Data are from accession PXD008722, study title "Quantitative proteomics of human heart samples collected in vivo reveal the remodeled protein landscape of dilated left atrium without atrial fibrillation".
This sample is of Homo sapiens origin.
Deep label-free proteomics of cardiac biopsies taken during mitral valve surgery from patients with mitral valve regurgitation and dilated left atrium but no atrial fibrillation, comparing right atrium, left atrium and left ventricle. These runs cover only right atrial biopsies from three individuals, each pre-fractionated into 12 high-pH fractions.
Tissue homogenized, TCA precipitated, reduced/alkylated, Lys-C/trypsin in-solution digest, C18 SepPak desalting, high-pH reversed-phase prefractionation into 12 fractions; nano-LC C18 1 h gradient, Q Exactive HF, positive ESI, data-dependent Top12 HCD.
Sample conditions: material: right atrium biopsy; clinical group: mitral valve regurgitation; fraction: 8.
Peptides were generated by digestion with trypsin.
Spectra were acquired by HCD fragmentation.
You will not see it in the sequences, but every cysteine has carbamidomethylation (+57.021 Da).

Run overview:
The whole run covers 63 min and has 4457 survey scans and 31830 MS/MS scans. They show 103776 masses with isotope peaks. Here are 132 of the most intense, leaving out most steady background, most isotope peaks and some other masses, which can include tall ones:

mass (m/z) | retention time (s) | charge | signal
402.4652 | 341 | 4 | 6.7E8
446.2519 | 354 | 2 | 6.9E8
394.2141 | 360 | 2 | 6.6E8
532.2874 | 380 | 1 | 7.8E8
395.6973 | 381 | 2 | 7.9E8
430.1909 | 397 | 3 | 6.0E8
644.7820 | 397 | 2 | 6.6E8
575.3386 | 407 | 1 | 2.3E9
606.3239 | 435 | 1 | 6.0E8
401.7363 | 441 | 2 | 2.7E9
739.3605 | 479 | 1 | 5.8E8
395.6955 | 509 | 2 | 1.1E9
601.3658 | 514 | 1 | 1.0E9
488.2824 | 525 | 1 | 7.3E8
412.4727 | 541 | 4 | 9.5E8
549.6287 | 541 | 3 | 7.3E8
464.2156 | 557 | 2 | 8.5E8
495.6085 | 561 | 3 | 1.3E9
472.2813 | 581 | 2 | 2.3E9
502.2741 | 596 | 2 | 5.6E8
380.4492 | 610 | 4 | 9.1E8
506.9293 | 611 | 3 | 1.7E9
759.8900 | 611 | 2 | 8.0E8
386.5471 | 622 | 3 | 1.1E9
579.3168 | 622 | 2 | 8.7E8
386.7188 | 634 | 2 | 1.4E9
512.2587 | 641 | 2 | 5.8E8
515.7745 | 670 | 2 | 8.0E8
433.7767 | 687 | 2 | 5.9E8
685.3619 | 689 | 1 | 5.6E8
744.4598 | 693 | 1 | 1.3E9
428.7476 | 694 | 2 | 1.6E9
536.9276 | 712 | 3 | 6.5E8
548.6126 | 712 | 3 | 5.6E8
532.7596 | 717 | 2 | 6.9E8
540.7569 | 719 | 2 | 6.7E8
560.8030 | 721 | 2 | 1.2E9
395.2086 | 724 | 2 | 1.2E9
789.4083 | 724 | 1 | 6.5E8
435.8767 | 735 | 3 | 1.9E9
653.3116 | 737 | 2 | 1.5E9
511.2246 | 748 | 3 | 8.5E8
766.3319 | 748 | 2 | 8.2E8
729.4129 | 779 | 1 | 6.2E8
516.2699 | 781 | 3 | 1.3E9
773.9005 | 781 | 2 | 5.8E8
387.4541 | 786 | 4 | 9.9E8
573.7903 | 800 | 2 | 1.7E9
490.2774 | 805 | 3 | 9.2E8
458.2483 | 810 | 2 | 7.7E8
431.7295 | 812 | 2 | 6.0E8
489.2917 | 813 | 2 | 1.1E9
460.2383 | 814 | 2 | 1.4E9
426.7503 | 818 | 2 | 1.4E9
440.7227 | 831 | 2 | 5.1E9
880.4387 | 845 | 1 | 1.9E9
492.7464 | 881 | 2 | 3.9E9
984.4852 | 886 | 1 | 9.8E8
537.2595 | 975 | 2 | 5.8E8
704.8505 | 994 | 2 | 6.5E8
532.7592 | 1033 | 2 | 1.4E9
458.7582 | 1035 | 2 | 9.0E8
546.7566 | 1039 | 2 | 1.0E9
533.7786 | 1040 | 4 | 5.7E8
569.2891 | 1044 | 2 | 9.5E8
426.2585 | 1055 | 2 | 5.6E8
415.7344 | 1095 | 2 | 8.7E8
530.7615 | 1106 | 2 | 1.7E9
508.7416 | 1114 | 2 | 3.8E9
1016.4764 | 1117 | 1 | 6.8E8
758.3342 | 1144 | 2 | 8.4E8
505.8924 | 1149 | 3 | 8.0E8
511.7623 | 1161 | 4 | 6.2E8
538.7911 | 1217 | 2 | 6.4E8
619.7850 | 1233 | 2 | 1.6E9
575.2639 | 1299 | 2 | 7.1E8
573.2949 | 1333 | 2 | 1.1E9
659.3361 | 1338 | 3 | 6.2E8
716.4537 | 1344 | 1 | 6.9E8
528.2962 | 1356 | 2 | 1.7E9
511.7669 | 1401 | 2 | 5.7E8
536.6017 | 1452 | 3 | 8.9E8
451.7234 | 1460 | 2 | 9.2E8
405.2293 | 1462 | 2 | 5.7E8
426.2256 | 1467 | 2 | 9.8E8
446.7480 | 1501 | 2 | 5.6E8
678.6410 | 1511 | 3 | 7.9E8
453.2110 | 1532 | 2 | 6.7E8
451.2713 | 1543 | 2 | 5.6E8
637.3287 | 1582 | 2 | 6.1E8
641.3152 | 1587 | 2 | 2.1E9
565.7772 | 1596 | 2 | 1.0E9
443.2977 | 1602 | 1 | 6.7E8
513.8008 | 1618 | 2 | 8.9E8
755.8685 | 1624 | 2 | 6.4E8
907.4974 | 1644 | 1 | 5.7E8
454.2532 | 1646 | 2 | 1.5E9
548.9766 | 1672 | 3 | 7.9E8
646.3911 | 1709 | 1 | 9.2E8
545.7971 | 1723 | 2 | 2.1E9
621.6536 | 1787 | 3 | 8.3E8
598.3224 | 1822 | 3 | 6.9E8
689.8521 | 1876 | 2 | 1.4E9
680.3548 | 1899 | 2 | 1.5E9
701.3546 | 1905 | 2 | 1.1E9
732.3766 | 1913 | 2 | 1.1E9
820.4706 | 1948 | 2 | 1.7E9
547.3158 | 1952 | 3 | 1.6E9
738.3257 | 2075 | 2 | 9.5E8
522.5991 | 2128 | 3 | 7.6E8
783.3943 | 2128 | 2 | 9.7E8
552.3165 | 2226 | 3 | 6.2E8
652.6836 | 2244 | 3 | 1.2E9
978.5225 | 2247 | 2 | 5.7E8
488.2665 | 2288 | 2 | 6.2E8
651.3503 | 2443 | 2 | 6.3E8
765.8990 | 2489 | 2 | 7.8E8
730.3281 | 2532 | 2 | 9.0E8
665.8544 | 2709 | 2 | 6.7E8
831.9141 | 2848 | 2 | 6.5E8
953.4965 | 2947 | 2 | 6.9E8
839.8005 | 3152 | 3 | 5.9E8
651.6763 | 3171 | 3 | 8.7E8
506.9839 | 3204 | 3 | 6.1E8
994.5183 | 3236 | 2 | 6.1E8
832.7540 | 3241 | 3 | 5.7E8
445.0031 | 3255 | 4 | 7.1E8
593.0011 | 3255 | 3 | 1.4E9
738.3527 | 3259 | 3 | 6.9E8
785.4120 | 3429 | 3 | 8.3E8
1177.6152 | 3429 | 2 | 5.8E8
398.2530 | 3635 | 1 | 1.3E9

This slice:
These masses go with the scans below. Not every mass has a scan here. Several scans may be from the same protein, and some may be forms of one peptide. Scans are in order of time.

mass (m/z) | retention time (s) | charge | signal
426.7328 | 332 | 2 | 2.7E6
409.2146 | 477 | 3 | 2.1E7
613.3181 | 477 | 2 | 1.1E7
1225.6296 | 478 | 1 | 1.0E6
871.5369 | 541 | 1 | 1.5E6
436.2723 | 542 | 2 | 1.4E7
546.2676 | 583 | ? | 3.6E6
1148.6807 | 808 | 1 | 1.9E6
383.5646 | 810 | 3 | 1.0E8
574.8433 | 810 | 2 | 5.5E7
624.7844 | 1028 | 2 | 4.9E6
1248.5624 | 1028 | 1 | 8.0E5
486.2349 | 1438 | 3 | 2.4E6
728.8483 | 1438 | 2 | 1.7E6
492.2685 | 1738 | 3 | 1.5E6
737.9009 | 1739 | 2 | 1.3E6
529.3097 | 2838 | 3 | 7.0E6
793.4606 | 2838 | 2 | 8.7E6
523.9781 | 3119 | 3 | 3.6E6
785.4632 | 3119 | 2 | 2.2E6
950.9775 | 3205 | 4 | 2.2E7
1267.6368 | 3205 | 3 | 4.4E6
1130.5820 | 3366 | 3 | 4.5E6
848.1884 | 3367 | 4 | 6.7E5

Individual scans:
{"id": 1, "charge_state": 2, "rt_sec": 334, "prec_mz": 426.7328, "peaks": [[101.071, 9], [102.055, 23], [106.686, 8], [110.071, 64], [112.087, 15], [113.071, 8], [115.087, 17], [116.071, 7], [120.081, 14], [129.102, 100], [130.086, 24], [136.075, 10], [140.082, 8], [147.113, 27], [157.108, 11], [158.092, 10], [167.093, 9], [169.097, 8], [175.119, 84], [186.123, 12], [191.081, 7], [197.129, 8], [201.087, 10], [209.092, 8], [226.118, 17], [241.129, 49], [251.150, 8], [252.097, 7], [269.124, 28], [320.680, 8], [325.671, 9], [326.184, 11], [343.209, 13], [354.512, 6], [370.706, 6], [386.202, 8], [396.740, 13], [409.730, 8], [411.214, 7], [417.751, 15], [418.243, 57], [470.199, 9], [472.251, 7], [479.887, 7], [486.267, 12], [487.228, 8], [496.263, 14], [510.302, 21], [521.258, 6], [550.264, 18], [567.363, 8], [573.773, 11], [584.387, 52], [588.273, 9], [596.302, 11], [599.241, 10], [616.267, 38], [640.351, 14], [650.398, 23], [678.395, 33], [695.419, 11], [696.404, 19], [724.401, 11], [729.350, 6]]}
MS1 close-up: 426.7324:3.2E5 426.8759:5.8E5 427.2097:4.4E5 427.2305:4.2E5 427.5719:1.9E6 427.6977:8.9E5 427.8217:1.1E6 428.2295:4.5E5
Peak labels: no ion series assigned
Top hit: unassigned

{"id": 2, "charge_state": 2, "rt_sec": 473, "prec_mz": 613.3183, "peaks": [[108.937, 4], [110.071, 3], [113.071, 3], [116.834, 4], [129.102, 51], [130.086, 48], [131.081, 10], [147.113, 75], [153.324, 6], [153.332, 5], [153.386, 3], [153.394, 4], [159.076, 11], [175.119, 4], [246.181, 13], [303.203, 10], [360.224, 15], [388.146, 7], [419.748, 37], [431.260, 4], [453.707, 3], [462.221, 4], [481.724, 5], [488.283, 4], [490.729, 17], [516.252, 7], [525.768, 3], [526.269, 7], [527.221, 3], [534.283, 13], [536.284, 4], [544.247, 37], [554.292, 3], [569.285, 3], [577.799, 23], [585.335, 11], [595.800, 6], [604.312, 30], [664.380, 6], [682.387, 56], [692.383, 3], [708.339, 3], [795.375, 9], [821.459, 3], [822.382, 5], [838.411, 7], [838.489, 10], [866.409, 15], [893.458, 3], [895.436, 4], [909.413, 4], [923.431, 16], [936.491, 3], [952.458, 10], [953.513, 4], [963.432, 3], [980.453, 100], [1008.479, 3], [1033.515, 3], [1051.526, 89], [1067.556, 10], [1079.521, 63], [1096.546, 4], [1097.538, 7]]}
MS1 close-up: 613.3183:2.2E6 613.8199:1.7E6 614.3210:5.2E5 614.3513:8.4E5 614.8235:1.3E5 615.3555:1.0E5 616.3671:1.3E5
Peak labels:
* 147.113 = y1 +K
* 246.181 = y2 +V
* 303.203 = y3 +G
* 360.224 = y4 +G
* 431.260 = y5 +A
* 488.283 = y6 +G
* 585.335 = y7 +P
* 682.387 = y8 +P
* 838.489 = y9 +R
* 419.748 = y9++
* 953.513 = y10 +D
* 1067.556 = y11 +N
* 534.283 = y11++
* 577.799 = y12++ +S
* 159.076 = b2 +AS
* 388.146 = b4 +ND
* 544.247 = b5 +R
* 795.375 = b8 +PPG
* 866.409 = b9 +A
* 923.431 = b10 +G
* 462.221 = b10++
* 980.453 = b11 +G
* 490.729 = b11++
* 1079.521 = b12 +V
* 129.102 = y1-H2O
* 130.086 = y1-NH3
* 821.459 = y9-NH3
* 936.491 = y10-NH3
* 525.768 = y11-NH3++
* 569.285 = y12-NH3++
* 527.221 = b5-NH3
* 453.707 = b10-NH3++
* 963.432 = b11-NH3
* 481.724 = b11-H2O++
* 131.081 = a2
* 516.252 = a5
* 838.411 = a9
* 895.436 = a10
* 952.458 = a11
* 1051.526 = a12
* 604.312 = prec-H2O++
Top hit: ASNDRPPGAGGVK
Reliability: 0.99
Protein: Adenylosuccinate synthetase isozyme 1 (ADSS1, Q8N142)

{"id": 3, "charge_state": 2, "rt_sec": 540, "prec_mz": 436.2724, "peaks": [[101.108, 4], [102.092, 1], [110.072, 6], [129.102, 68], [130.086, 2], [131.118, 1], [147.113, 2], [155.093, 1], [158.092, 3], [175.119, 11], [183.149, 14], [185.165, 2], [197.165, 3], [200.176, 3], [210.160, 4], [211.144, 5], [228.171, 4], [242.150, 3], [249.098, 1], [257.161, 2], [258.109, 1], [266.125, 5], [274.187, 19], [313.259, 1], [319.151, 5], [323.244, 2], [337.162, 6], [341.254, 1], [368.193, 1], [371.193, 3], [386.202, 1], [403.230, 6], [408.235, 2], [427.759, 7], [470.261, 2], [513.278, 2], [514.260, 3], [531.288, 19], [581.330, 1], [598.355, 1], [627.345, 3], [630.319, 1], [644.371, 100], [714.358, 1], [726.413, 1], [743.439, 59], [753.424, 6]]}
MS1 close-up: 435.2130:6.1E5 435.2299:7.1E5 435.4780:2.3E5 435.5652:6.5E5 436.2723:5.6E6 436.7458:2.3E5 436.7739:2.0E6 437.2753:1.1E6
Peak labels:
* 175.119 = y1 +R
* 274.187 = y2 +V
* 403.230 = y3 +E
* 531.288 = y4 +Q
* 644.371 = y5 +L
* 743.439 = y6 +V
* 228.171 = b2 +KV
* 341.254 = b3 +L
* 598.355 = b5 +QE
* 158.092 = y1-NH3
* 257.161 = y2-NH3
* 386.202 = y3-NH3
* 513.278 = y4-H2O
* 514.260 = y4-NH3
* 627.345 = y5-NH3
* 726.413 = y6-NH3
* 210.160 = b2-H2O
* 211.144 = b2-NH3
* 323.244 = b3-H2O
* 581.330 = b5-NH3
* 101.108 = a1
* 200.176 = a2
* 313.259 = a3
* 427.759 = prec-NH3++
* 242.150 = int. LQ
* 258.109 = int. QE
* 371.193 = int. LQE
* 470.261 = int. VLQE
Top hit: KVLQEVR
Reliability: 0.99
Protein: Thiol S-methyltransferase TMT1B (TMT1B, Q6UX53)

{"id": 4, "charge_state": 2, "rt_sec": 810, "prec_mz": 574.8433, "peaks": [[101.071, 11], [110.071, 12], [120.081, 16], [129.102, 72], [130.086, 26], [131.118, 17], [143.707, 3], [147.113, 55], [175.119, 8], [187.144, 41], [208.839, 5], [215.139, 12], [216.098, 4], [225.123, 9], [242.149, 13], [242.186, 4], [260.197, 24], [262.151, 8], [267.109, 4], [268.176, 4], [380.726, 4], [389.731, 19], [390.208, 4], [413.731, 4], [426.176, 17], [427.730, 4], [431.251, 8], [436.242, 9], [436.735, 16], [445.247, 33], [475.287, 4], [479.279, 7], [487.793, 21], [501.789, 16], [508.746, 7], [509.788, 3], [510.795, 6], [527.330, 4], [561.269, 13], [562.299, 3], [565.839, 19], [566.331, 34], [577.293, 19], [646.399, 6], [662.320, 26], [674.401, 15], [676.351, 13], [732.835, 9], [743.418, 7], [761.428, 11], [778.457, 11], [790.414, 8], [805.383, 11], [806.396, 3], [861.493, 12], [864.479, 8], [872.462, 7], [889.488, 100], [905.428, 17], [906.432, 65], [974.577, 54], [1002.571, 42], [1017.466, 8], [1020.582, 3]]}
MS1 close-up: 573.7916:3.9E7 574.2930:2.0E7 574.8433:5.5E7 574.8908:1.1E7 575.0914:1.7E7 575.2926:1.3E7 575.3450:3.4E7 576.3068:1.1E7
Peak labels:
* 147.113 = y1 +K
* 260.197 = y2 +I
* 475.287 = y4 +SQ
* 864.479 = y7 +ELF
* 1020.582 = y8 +R
* 510.795 = y8++
* 527.330 = b4
* 674.401 = b5 +F
* 761.428 = b6 +S
* 889.488 = b7 +Q
* 445.247 = b7++
* 1002.571 = b8 +I
* 501.789 = b8++
* 129.102 = y1-H2O
* 130.086 = y1-NH3
* 242.186 = y2-H2O
* 268.176 = b2-NH3
* 743.418 = b6-H2O
* 872.462 = b7-NH3
* 436.242 = b7-H2O++
* 436.735 = b7-NH3++
* 646.399 = a5
* 861.493 = a7
* 974.577 = a8
* 565.839 = prec-H2O++
* 566.331 = prec-NH3++
* 216.098 = int. SQ
* 242.149 = int. QI
* 101.071 = Imm-Q
* 120.081 = Imm-F
Top hit: KRELFSQIK
Reliability: 0.99
Protein: Thiol S-methyltransferase TMT1B (TMT1B, Q6UX53)

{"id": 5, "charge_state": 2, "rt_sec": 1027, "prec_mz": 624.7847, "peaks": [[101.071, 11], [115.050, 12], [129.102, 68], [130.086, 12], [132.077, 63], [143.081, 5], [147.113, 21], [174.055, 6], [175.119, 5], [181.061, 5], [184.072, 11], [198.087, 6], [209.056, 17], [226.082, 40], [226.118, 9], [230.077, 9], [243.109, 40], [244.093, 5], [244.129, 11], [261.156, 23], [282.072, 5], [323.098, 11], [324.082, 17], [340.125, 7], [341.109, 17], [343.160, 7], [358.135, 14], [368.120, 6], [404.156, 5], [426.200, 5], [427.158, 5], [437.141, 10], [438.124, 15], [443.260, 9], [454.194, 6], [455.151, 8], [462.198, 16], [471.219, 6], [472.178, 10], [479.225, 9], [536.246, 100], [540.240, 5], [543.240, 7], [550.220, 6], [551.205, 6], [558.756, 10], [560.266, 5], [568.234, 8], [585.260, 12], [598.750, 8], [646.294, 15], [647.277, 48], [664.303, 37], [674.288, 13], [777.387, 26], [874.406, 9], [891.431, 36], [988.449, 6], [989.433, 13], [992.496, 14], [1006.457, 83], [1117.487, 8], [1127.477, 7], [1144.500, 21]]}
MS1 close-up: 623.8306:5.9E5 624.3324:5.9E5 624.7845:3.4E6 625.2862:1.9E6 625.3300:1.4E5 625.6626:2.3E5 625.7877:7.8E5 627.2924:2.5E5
Peak labels:
* 147.113 = y1 +K
* 261.156 = y2 +N
* 479.225 = y3 +W[Dioxidation]
* 536.246 = y4 +G
* 664.303 = y5 +Q
* 777.387 = y6 +L
* 891.431 = y7 +N
* 1006.457 = y8 +D
* 243.109 = b2 +NQ
* 358.135 = b3 +D
* 472.178 = b4 +N
* 585.260 = b5 +L
* 129.102 = y1-H2O
* 130.086 = y1-NH3
* 244.129 = y2-NH3
* 462.198 = y3-NH3
* 647.277 = y5-NH3
* 874.406 = y7-NH3
* 988.449 = y8-H2O
* 989.433 = y8-NH3
* 1117.487 = y9-NH3
* 558.756 = y9-H2O++
* 226.082 = b2-NH3
* 340.125 = b3-H2O
* 341.109 = b3-NH3
* 455.151 = b4-NH3
* 568.234 = b5-NH3
* 230.077 = int. DN
* 244.093 = int. QD
* 343.160 = int. DNL
* 404.156 = int. QGW[Dioxidation]
* 471.219 = int. QDNL
* 101.071 = Imm-Q
Top hit: NQDNLQGW[Dioxidation]NK
Reliability: 0.90
Protein: UMP-CMP kinase (CMPK1, P30085)

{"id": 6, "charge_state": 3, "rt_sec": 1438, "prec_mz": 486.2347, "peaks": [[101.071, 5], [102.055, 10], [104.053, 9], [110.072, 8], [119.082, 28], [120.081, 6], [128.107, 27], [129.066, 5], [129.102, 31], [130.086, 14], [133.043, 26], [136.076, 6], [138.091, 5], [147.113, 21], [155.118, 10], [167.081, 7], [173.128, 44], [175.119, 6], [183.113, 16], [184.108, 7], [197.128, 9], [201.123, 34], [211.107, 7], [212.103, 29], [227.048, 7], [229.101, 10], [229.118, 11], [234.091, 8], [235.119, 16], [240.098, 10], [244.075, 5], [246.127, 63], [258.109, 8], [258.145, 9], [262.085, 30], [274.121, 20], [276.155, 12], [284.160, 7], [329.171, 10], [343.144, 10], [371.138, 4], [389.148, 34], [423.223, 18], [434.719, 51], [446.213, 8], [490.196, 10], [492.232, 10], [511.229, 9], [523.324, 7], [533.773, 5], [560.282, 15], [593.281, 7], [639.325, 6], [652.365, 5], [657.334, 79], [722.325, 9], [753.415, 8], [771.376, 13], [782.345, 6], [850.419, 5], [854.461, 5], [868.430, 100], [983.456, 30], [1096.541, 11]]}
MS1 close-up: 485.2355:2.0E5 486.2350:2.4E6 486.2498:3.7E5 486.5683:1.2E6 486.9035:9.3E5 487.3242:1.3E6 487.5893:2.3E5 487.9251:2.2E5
Peak labels:
* 147.113 = y1 +K
* 276.155 = y2 +E
* 423.223 = y3 +F
* 560.282 = y4 +H
* 657.334 = y5 +P
* 329.171 = y5++
* 771.376 = y6 +N
* 868.430 = y7 +P
* 434.719 = y7++
* 983.456 = y8 +D
* 492.232 = y8++
* 1096.541 = y9 +L
* 201.123 = b2 +VT
* 129.102 = y1-H2O
* 130.086 = y1-NH3
* 258.145 = y2-H2O
* 639.325 = y5-H2O
* 850.419 = y7-H2O
* 183.113 = b2-H2O
* 343.144 = b3-H2O
* 782.345 = b7-H2O
* 173.128 = a2
* 184.108 = int. PN-CO
* 212.103 = int. PN
* 229.118 = int. LD
* 234.091 = int. TC-CO
* 235.119 = int. PH
* 244.075 = int. TC-H2O
* 246.127 = int. CL-CO
* 262.085 = int. TC
* 274.121 = int. CL
* 389.148 = int. CLD
* 446.213 = int. PNPH
* 490.196 = int. TCLD
* 511.229 = int. PHFE
* 593.281 = int. PNPHF
* 722.325 = int. PNPHFE
* 102.055 = Imm-E
* 110.072 = Imm-H
* 120.081 = Imm-F
* 133.043 = Imm-C(cam)
Top hit: VTCLDPNPHFEK
Reliability: 0.99
Protein: Thiol S-methyltransferase TMT1B (TMT1B, Q6UX53)

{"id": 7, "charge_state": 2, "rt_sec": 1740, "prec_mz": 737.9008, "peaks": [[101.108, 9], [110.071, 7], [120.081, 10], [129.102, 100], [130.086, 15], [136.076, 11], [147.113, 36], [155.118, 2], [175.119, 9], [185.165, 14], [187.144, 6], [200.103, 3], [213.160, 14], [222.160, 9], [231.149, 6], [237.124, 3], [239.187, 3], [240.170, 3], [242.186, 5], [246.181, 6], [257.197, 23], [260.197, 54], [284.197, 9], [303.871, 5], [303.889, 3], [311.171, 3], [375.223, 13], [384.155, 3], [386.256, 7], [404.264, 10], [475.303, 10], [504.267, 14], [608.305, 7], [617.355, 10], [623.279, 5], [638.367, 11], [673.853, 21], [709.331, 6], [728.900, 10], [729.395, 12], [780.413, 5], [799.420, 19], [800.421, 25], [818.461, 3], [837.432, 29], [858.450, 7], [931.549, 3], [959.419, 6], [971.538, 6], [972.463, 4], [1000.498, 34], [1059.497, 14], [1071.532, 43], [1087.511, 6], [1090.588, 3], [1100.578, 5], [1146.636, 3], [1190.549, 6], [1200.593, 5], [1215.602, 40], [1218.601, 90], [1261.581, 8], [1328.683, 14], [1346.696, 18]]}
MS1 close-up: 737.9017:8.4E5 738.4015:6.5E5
Peak labels:
* 147.113 = y1 +K
* 260.197 = y2 +L
* 375.223 = y3 +D
* 504.267 = y4 +E
* 617.355 = y5 +I
* 780.413 = y6 +Y
* 837.432 = y7 +G
* 1000.498 = y8 +Y
* 1071.532 = y9 +A
* 1218.601 = y10 +F
* 1346.696 = y11 +K
* 673.853 = y11++
* 257.197 = b2 +KK
* 404.264 = b3 +F
* 475.303 = b4 +A
* 638.367 = b5 +Y
* 858.450 = b7 +GY
* 971.538 = b8 +I
* 1100.578 = b9 +E
* 1215.602 = b10 +D
* 608.305 = b10++
* 1328.683 = b11 +L
* 129.102 = y1-H2O
* 130.086 = y1-NH3
* 242.186 = y2-H2O
* 1200.593 = y10-H2O
* 239.187 = b2-H2O
* 240.170 = b2-NH3
* 386.256 = b3-H2O
* 101.108 = a1
* 728.900 = prec-H2O++
* 384.155 = int. YGY
* 120.081 = Imm-F
* 136.076 = Imm-Y
* 729.395 = prec-H2O++ 13C
Top hit: KKFAYGYIEDLK
Reliability: 0.99
Protein: Leukocyte elastase inhibitor (SERPINB1, P30740)

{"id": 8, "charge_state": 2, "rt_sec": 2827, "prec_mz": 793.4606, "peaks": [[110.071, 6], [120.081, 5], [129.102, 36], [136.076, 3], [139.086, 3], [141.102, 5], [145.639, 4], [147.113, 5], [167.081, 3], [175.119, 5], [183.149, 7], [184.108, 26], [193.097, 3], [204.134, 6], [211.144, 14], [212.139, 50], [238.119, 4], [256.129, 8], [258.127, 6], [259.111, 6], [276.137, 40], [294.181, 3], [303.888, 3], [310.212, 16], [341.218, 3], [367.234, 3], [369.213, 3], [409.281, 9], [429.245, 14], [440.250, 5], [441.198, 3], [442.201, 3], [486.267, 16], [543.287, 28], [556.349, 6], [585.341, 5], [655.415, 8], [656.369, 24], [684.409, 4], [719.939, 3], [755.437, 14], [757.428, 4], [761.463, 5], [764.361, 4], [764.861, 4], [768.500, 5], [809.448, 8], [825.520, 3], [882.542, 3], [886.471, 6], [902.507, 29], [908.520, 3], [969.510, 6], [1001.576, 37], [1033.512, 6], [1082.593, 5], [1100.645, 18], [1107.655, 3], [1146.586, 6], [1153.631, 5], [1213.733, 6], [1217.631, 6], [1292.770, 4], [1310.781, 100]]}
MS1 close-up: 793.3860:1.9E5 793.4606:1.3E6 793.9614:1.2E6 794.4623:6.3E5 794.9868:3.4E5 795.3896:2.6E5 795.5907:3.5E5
Peak labels:
* 147.113 = y1 +K
* 204.134 = y2 +G
* 429.245 = y5 +PGA
* 543.287 = y7 +GG
* 656.369 = y8 +L
* 755.437 = y9 +V
* 902.507 = y10 +F
* 1001.576 = y11 +V
* 1213.733 = y13 +LV
* 1310.781 = y14 +P
* 719.939 = y15++ +K
* 276.137 = b2 +M[Oxidation]K
* 486.267 = b4 +PL
* 585.341 = b5 +V
* 684.409 = b6 +V
* 1100.645 = b10
* 129.102 = y1-H2O
* 212.139 = b2-CH4SO
* 258.127 = b2-H2O
* 259.111 = b2-NH3
* 761.463 = prec-CH4SO++
* 183.149 = int. PL-CO
* 211.144 = int. PL
* 310.212 = int. PLV
* 409.281 = int. PLVV
* 556.349 = int. PLVVF
* 655.415 = int. PLVVFV
* 120.081 = Imm-F
Top hit: M[Oxidation]KPLVVFVLGGPGAGK
Reliability: 0.99
Protein: UMP-CMP kinase (CMPK1, P30085)

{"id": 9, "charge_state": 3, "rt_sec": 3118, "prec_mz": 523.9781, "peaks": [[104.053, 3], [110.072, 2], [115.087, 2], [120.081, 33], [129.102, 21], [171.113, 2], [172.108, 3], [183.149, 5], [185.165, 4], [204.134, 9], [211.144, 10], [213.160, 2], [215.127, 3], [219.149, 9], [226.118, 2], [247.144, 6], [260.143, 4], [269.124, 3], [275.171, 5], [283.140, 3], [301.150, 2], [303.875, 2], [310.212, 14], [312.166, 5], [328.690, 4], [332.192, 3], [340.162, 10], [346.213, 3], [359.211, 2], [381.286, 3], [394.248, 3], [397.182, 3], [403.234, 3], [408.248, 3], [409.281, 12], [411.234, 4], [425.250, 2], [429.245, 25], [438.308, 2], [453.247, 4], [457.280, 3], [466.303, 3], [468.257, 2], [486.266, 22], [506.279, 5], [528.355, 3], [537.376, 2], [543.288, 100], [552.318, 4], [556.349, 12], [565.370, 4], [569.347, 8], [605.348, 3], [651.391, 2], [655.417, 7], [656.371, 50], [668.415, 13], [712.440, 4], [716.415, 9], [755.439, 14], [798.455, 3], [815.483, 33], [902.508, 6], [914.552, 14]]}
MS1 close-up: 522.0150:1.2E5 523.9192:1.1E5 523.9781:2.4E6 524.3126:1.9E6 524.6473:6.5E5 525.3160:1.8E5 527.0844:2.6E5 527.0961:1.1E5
Against scan 8, this peptide measures about 15.99 Da lighter. The peaks in common include scan 8's y2, y5, y7, y8, y9 and y10. Moved by the same mass: that scan's b2 to 260.143, b5 to 569.347, b6 to 668.415.
Peak labels:
* 204.134 = y2 +GK
* 275.171 = y3 +A
* 332.192 = y4 +G
* 429.245 = y5 +P
* 215.127 = y5++
* 486.266 = y6 +G
* 543.288 = y7 +G
* 656.371 = y8 +L
* 328.690 = y8++
* 755.439 = y9 +V
* 902.508 = y10 +F
* 260.143 = b2 +MK
* 569.347 = b5 +PLV
* 668.415 = b6 +V
* 815.483 = b7 +F
* 408.248 = b7++
* 914.552 = b8 +V
* 129.102 = y1-H2O
* 552.318 = b5-NH3
* 651.391 = b6-NH3
* 798.455 = b7-NH3
* 171.113 = int. LG
* 183.149 = int. PL-CO
* 185.165 = int. LV-CO
* 211.144 = int. PL
* 213.160 = int. LV
* 219.149 = int. VF-CO
* 226.118 = int. PGA
* 247.144 = int. VF
* 269.124 = int. GGPG
* 283.140 = int. GPGA
* 310.212 = int. PLV
* 346.213 = int. VVF
* 409.281 = int. PLVV
* 438.308 = int. KPLV
* 556.349 = int. PLVVF
* 655.417 = int. PLVVFV
* 104.053 = Imm-M
* 120.081 = Imm-F
Top hit: MKPLVVFVLGGPGAGK
Reliability: 0.98
Protein: UMP-CMP kinase (CMPK1, P30085)

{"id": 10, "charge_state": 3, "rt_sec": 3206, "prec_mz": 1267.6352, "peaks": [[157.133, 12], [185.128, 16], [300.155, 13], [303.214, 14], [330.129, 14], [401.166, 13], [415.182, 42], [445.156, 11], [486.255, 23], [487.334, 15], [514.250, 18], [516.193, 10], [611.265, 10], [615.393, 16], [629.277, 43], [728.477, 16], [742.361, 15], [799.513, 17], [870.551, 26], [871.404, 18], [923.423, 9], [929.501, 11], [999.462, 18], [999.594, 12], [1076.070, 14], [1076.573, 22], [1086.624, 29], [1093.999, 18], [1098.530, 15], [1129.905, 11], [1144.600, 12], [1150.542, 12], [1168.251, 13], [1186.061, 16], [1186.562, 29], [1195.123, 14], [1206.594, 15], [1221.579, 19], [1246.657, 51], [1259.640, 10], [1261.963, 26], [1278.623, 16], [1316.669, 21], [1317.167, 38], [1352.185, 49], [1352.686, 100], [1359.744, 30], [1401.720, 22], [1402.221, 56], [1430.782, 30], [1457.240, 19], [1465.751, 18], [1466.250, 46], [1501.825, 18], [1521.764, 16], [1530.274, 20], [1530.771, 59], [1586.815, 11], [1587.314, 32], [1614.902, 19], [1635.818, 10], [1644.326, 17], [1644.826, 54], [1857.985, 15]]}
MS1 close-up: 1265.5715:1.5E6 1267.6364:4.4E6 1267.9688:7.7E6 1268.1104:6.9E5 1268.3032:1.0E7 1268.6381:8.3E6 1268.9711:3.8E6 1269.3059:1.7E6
Peak labels:
* 303.214 = y2 +RK
* 487.334 = y4 +AI
* 615.393 = y5 +Q
* 728.477 = y6 +L
* 799.513 = y7 +A
* 870.551 = y8 +A
* 999.594 = y9 +E
* 1086.624 = y10 +S
* 1246.657 = y11 +C
* 1359.744 = y12 +L
* 1430.782 = y13 +A
* 1501.825 = y14 +A
* 1614.902 = y15 +L
* 1857.985 = y18 +GAD
* 929.501 = y18++
* 1076.070 = y21++ +GHV
* 1144.600 = y22++ +H
* 1195.123 = y23++ +T
* 1259.640 = y24++ +E
* 1316.669 = y25++ +N
* 1352.185 = y26++ +A
* 1401.720 = y27++ +V
* 1465.751 = y28++ +Q
* 1530.274 = y29++ +E
* 1586.815 = y30++ +L
* 1644.326 = y31++ +D
* 185.128 = b2 +LA
* 300.155 = b3 +D
* 415.182 = b4 +D
* 514.250 = b5 +V
* 629.277 = b6 +D
* 742.361 = b7 +L
* 871.404 = b8 +E
* 999.462 = b9 +Q
* 1098.530 = b10 +V
* 1093.999 = b21++
* 1150.542 = b22++ +L
* 1186.061 = b23++ +A
* 1221.579 = b24++ +A
* 1457.240 = y28-NH3++
* 1521.764 = y29-NH3++
* 1635.818 = y31-NH3++
* 611.265 = b6-H2O
* 157.133 = a2
* 486.255 = a5
* 1261.963 = prec-NH3+++
* 330.129 = int. DDV
* 401.166 = int. ADDV
* 445.156 = int. DDVD
* 1076.573 = y21++ 13C
* 1186.562 = b23++ 13C
* 1317.167 = y25++ 13C
* 1352.686 = y26++ 13C
* 1402.221 = y27++ 13C
* 1466.250 = y28++ 13C
* 1530.771 = y29++ 13C
* 1587.314 = y30++ 13C
* 1644.826 = y31++ 13C
Top hit: LADDVDLEQVANETHGHVGADLAALCSEAALQAIRK
Reliability: 0.99
Protein: Transitional endoplasmic reticulum ATPase (VCP, P55072)

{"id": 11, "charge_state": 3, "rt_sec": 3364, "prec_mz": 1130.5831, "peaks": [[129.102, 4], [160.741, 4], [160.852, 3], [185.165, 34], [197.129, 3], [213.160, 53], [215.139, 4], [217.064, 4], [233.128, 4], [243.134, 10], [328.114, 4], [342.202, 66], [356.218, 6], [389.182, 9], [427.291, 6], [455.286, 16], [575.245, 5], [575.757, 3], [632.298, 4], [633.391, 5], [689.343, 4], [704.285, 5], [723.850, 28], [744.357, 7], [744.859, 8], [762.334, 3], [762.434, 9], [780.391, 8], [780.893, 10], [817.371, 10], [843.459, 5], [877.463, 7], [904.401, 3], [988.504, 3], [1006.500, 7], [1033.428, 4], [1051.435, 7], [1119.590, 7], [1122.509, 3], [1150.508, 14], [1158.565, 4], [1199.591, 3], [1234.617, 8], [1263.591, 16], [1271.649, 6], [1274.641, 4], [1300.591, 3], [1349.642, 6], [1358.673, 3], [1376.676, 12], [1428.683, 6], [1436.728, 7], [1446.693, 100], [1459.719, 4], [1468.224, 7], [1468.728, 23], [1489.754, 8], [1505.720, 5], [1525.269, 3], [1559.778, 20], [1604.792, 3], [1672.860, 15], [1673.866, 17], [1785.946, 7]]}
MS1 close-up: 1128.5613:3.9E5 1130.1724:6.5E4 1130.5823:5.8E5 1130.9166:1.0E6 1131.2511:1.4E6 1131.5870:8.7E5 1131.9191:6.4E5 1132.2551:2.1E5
Peak labels:
* 633.391 = y6
* 762.434 = y7 +E
* 877.463 = y8 +D
* 1006.500 = y9 +E
* 1119.590 = y10 +I
* 1234.617 = y11 +D
* 1349.642 = y12 +D
* 1446.693 = y13 +P
* 723.850 = y13++
* 1559.778 = y14 +L
* 780.391 = y14++
* 1672.860 = y15 +L
* 1785.946 = y16 +I
* 1468.224 = y26++
* 213.160 = b2 +VL
* 342.202 = b3 +E
* 455.286 = b4 +L
* 843.459 = b7 +PYQ
* 1158.565 = b10 +GEE
* 1271.649 = b11 +L
* 1358.673 = b12 +S
* 1505.720 = b13 +M[Oxidation]
* 1604.792 = b14 +V
* 129.102 = y1-H2O
* 1428.683 = y13-H2O
* 1459.719 = y26-NH3++
* 185.165 = a2
* 427.291 = a4
* 215.139 = int. LE-CO
* 243.134 = int. LE
* 328.114 = int. PDD
* 356.218 = int. LEL
* 389.182 = int. PYQ
* 575.245 = int. PYQGE
* 704.285 = int. PYQGEE
* 780.893 = y14++ 13C
* 1468.728 = y26++ 13C
* 1673.866 = y15 13C
Top hit: VLELPYQGEELSM[Oxidation]VILLPDDIEDESTGLKK
Reliability: 0.99
Protein: Leukocyte elastase inhibitor (SERPINB1, P30740)

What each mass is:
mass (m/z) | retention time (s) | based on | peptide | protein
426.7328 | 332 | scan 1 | unlabelled | -
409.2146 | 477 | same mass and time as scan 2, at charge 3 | ASNDRPPGAGGVK | ADSS1
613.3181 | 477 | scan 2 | ASNDRPPGAGGVK | ADSS1
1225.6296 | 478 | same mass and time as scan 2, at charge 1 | ASNDRPPGAGGVK | ADSS1
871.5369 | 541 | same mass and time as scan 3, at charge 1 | KVLQEVR | TMT1B
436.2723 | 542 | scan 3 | KVLQEVR | TMT1B
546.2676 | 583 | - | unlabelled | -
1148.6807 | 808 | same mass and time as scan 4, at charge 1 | KRELFSQIK | TMT1B
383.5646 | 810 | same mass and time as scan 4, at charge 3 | KRELFSQIK | TMT1B
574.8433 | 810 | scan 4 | KRELFSQIK | TMT1B
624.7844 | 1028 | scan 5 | NQDNLQGW[Dioxidation]NK | CMPK1
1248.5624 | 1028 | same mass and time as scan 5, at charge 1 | NQDNLQGW[Dioxidation]NK | CMPK1
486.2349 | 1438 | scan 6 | VTCLDPNPHFEK | TMT1B
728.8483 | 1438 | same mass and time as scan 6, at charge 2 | VTCLDPNPHFEK | TMT1B
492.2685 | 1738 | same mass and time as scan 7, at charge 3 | KKFAYGYIEDLK | SERPINB1
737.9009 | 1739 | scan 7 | KKFAYGYIEDLK | SERPINB1
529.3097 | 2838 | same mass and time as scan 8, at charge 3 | M[Oxidation]KPLVVFVLGGPGAGK | CMPK1
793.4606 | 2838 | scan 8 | M[Oxidation]KPLVVFVLGGPGAGK | CMPK1
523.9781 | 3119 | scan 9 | MKPLVVFVLGGPGAGK | CMPK1
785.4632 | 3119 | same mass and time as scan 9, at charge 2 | MKPLVVFVLGGPGAGK | CMPK1
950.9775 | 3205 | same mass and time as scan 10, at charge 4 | LADDVDLEQVANETHGHVGADLAALCSEAALQAIRK | VCP
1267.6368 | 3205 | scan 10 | LADDVDLEQVANETHGHVGADLAALCSEAALQAIRK | VCP
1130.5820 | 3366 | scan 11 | VLELPYQGEELSM[Oxidation]VILLPDDIEDESTGLKK | SERPINB1
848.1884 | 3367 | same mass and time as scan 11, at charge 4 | VLELPYQGEELSM[Oxidation]VILLPDDIEDESTGLKK | SERPINB1

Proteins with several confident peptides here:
- Scans 3, 4 and 6: 3 peptides of Thiol S-methyltransferase TMT1B (TMT1B, Q6UX53). These scans cover residues 55-63, 94-105 and 155-161 of its 244 residues.
- Scans 5, 8 and 9: 2 peptides of UMP-CMP kinase (CMPK1, P30085). These scans cover residues 1-16 and 97-106 of its 196 residues.
- Scans 7 and 11: 2 peptides of Leukocyte elastase inhibitor (SERPINB1, P30740). These scans cover residues 202-213 and 216-245 of its 379 residues.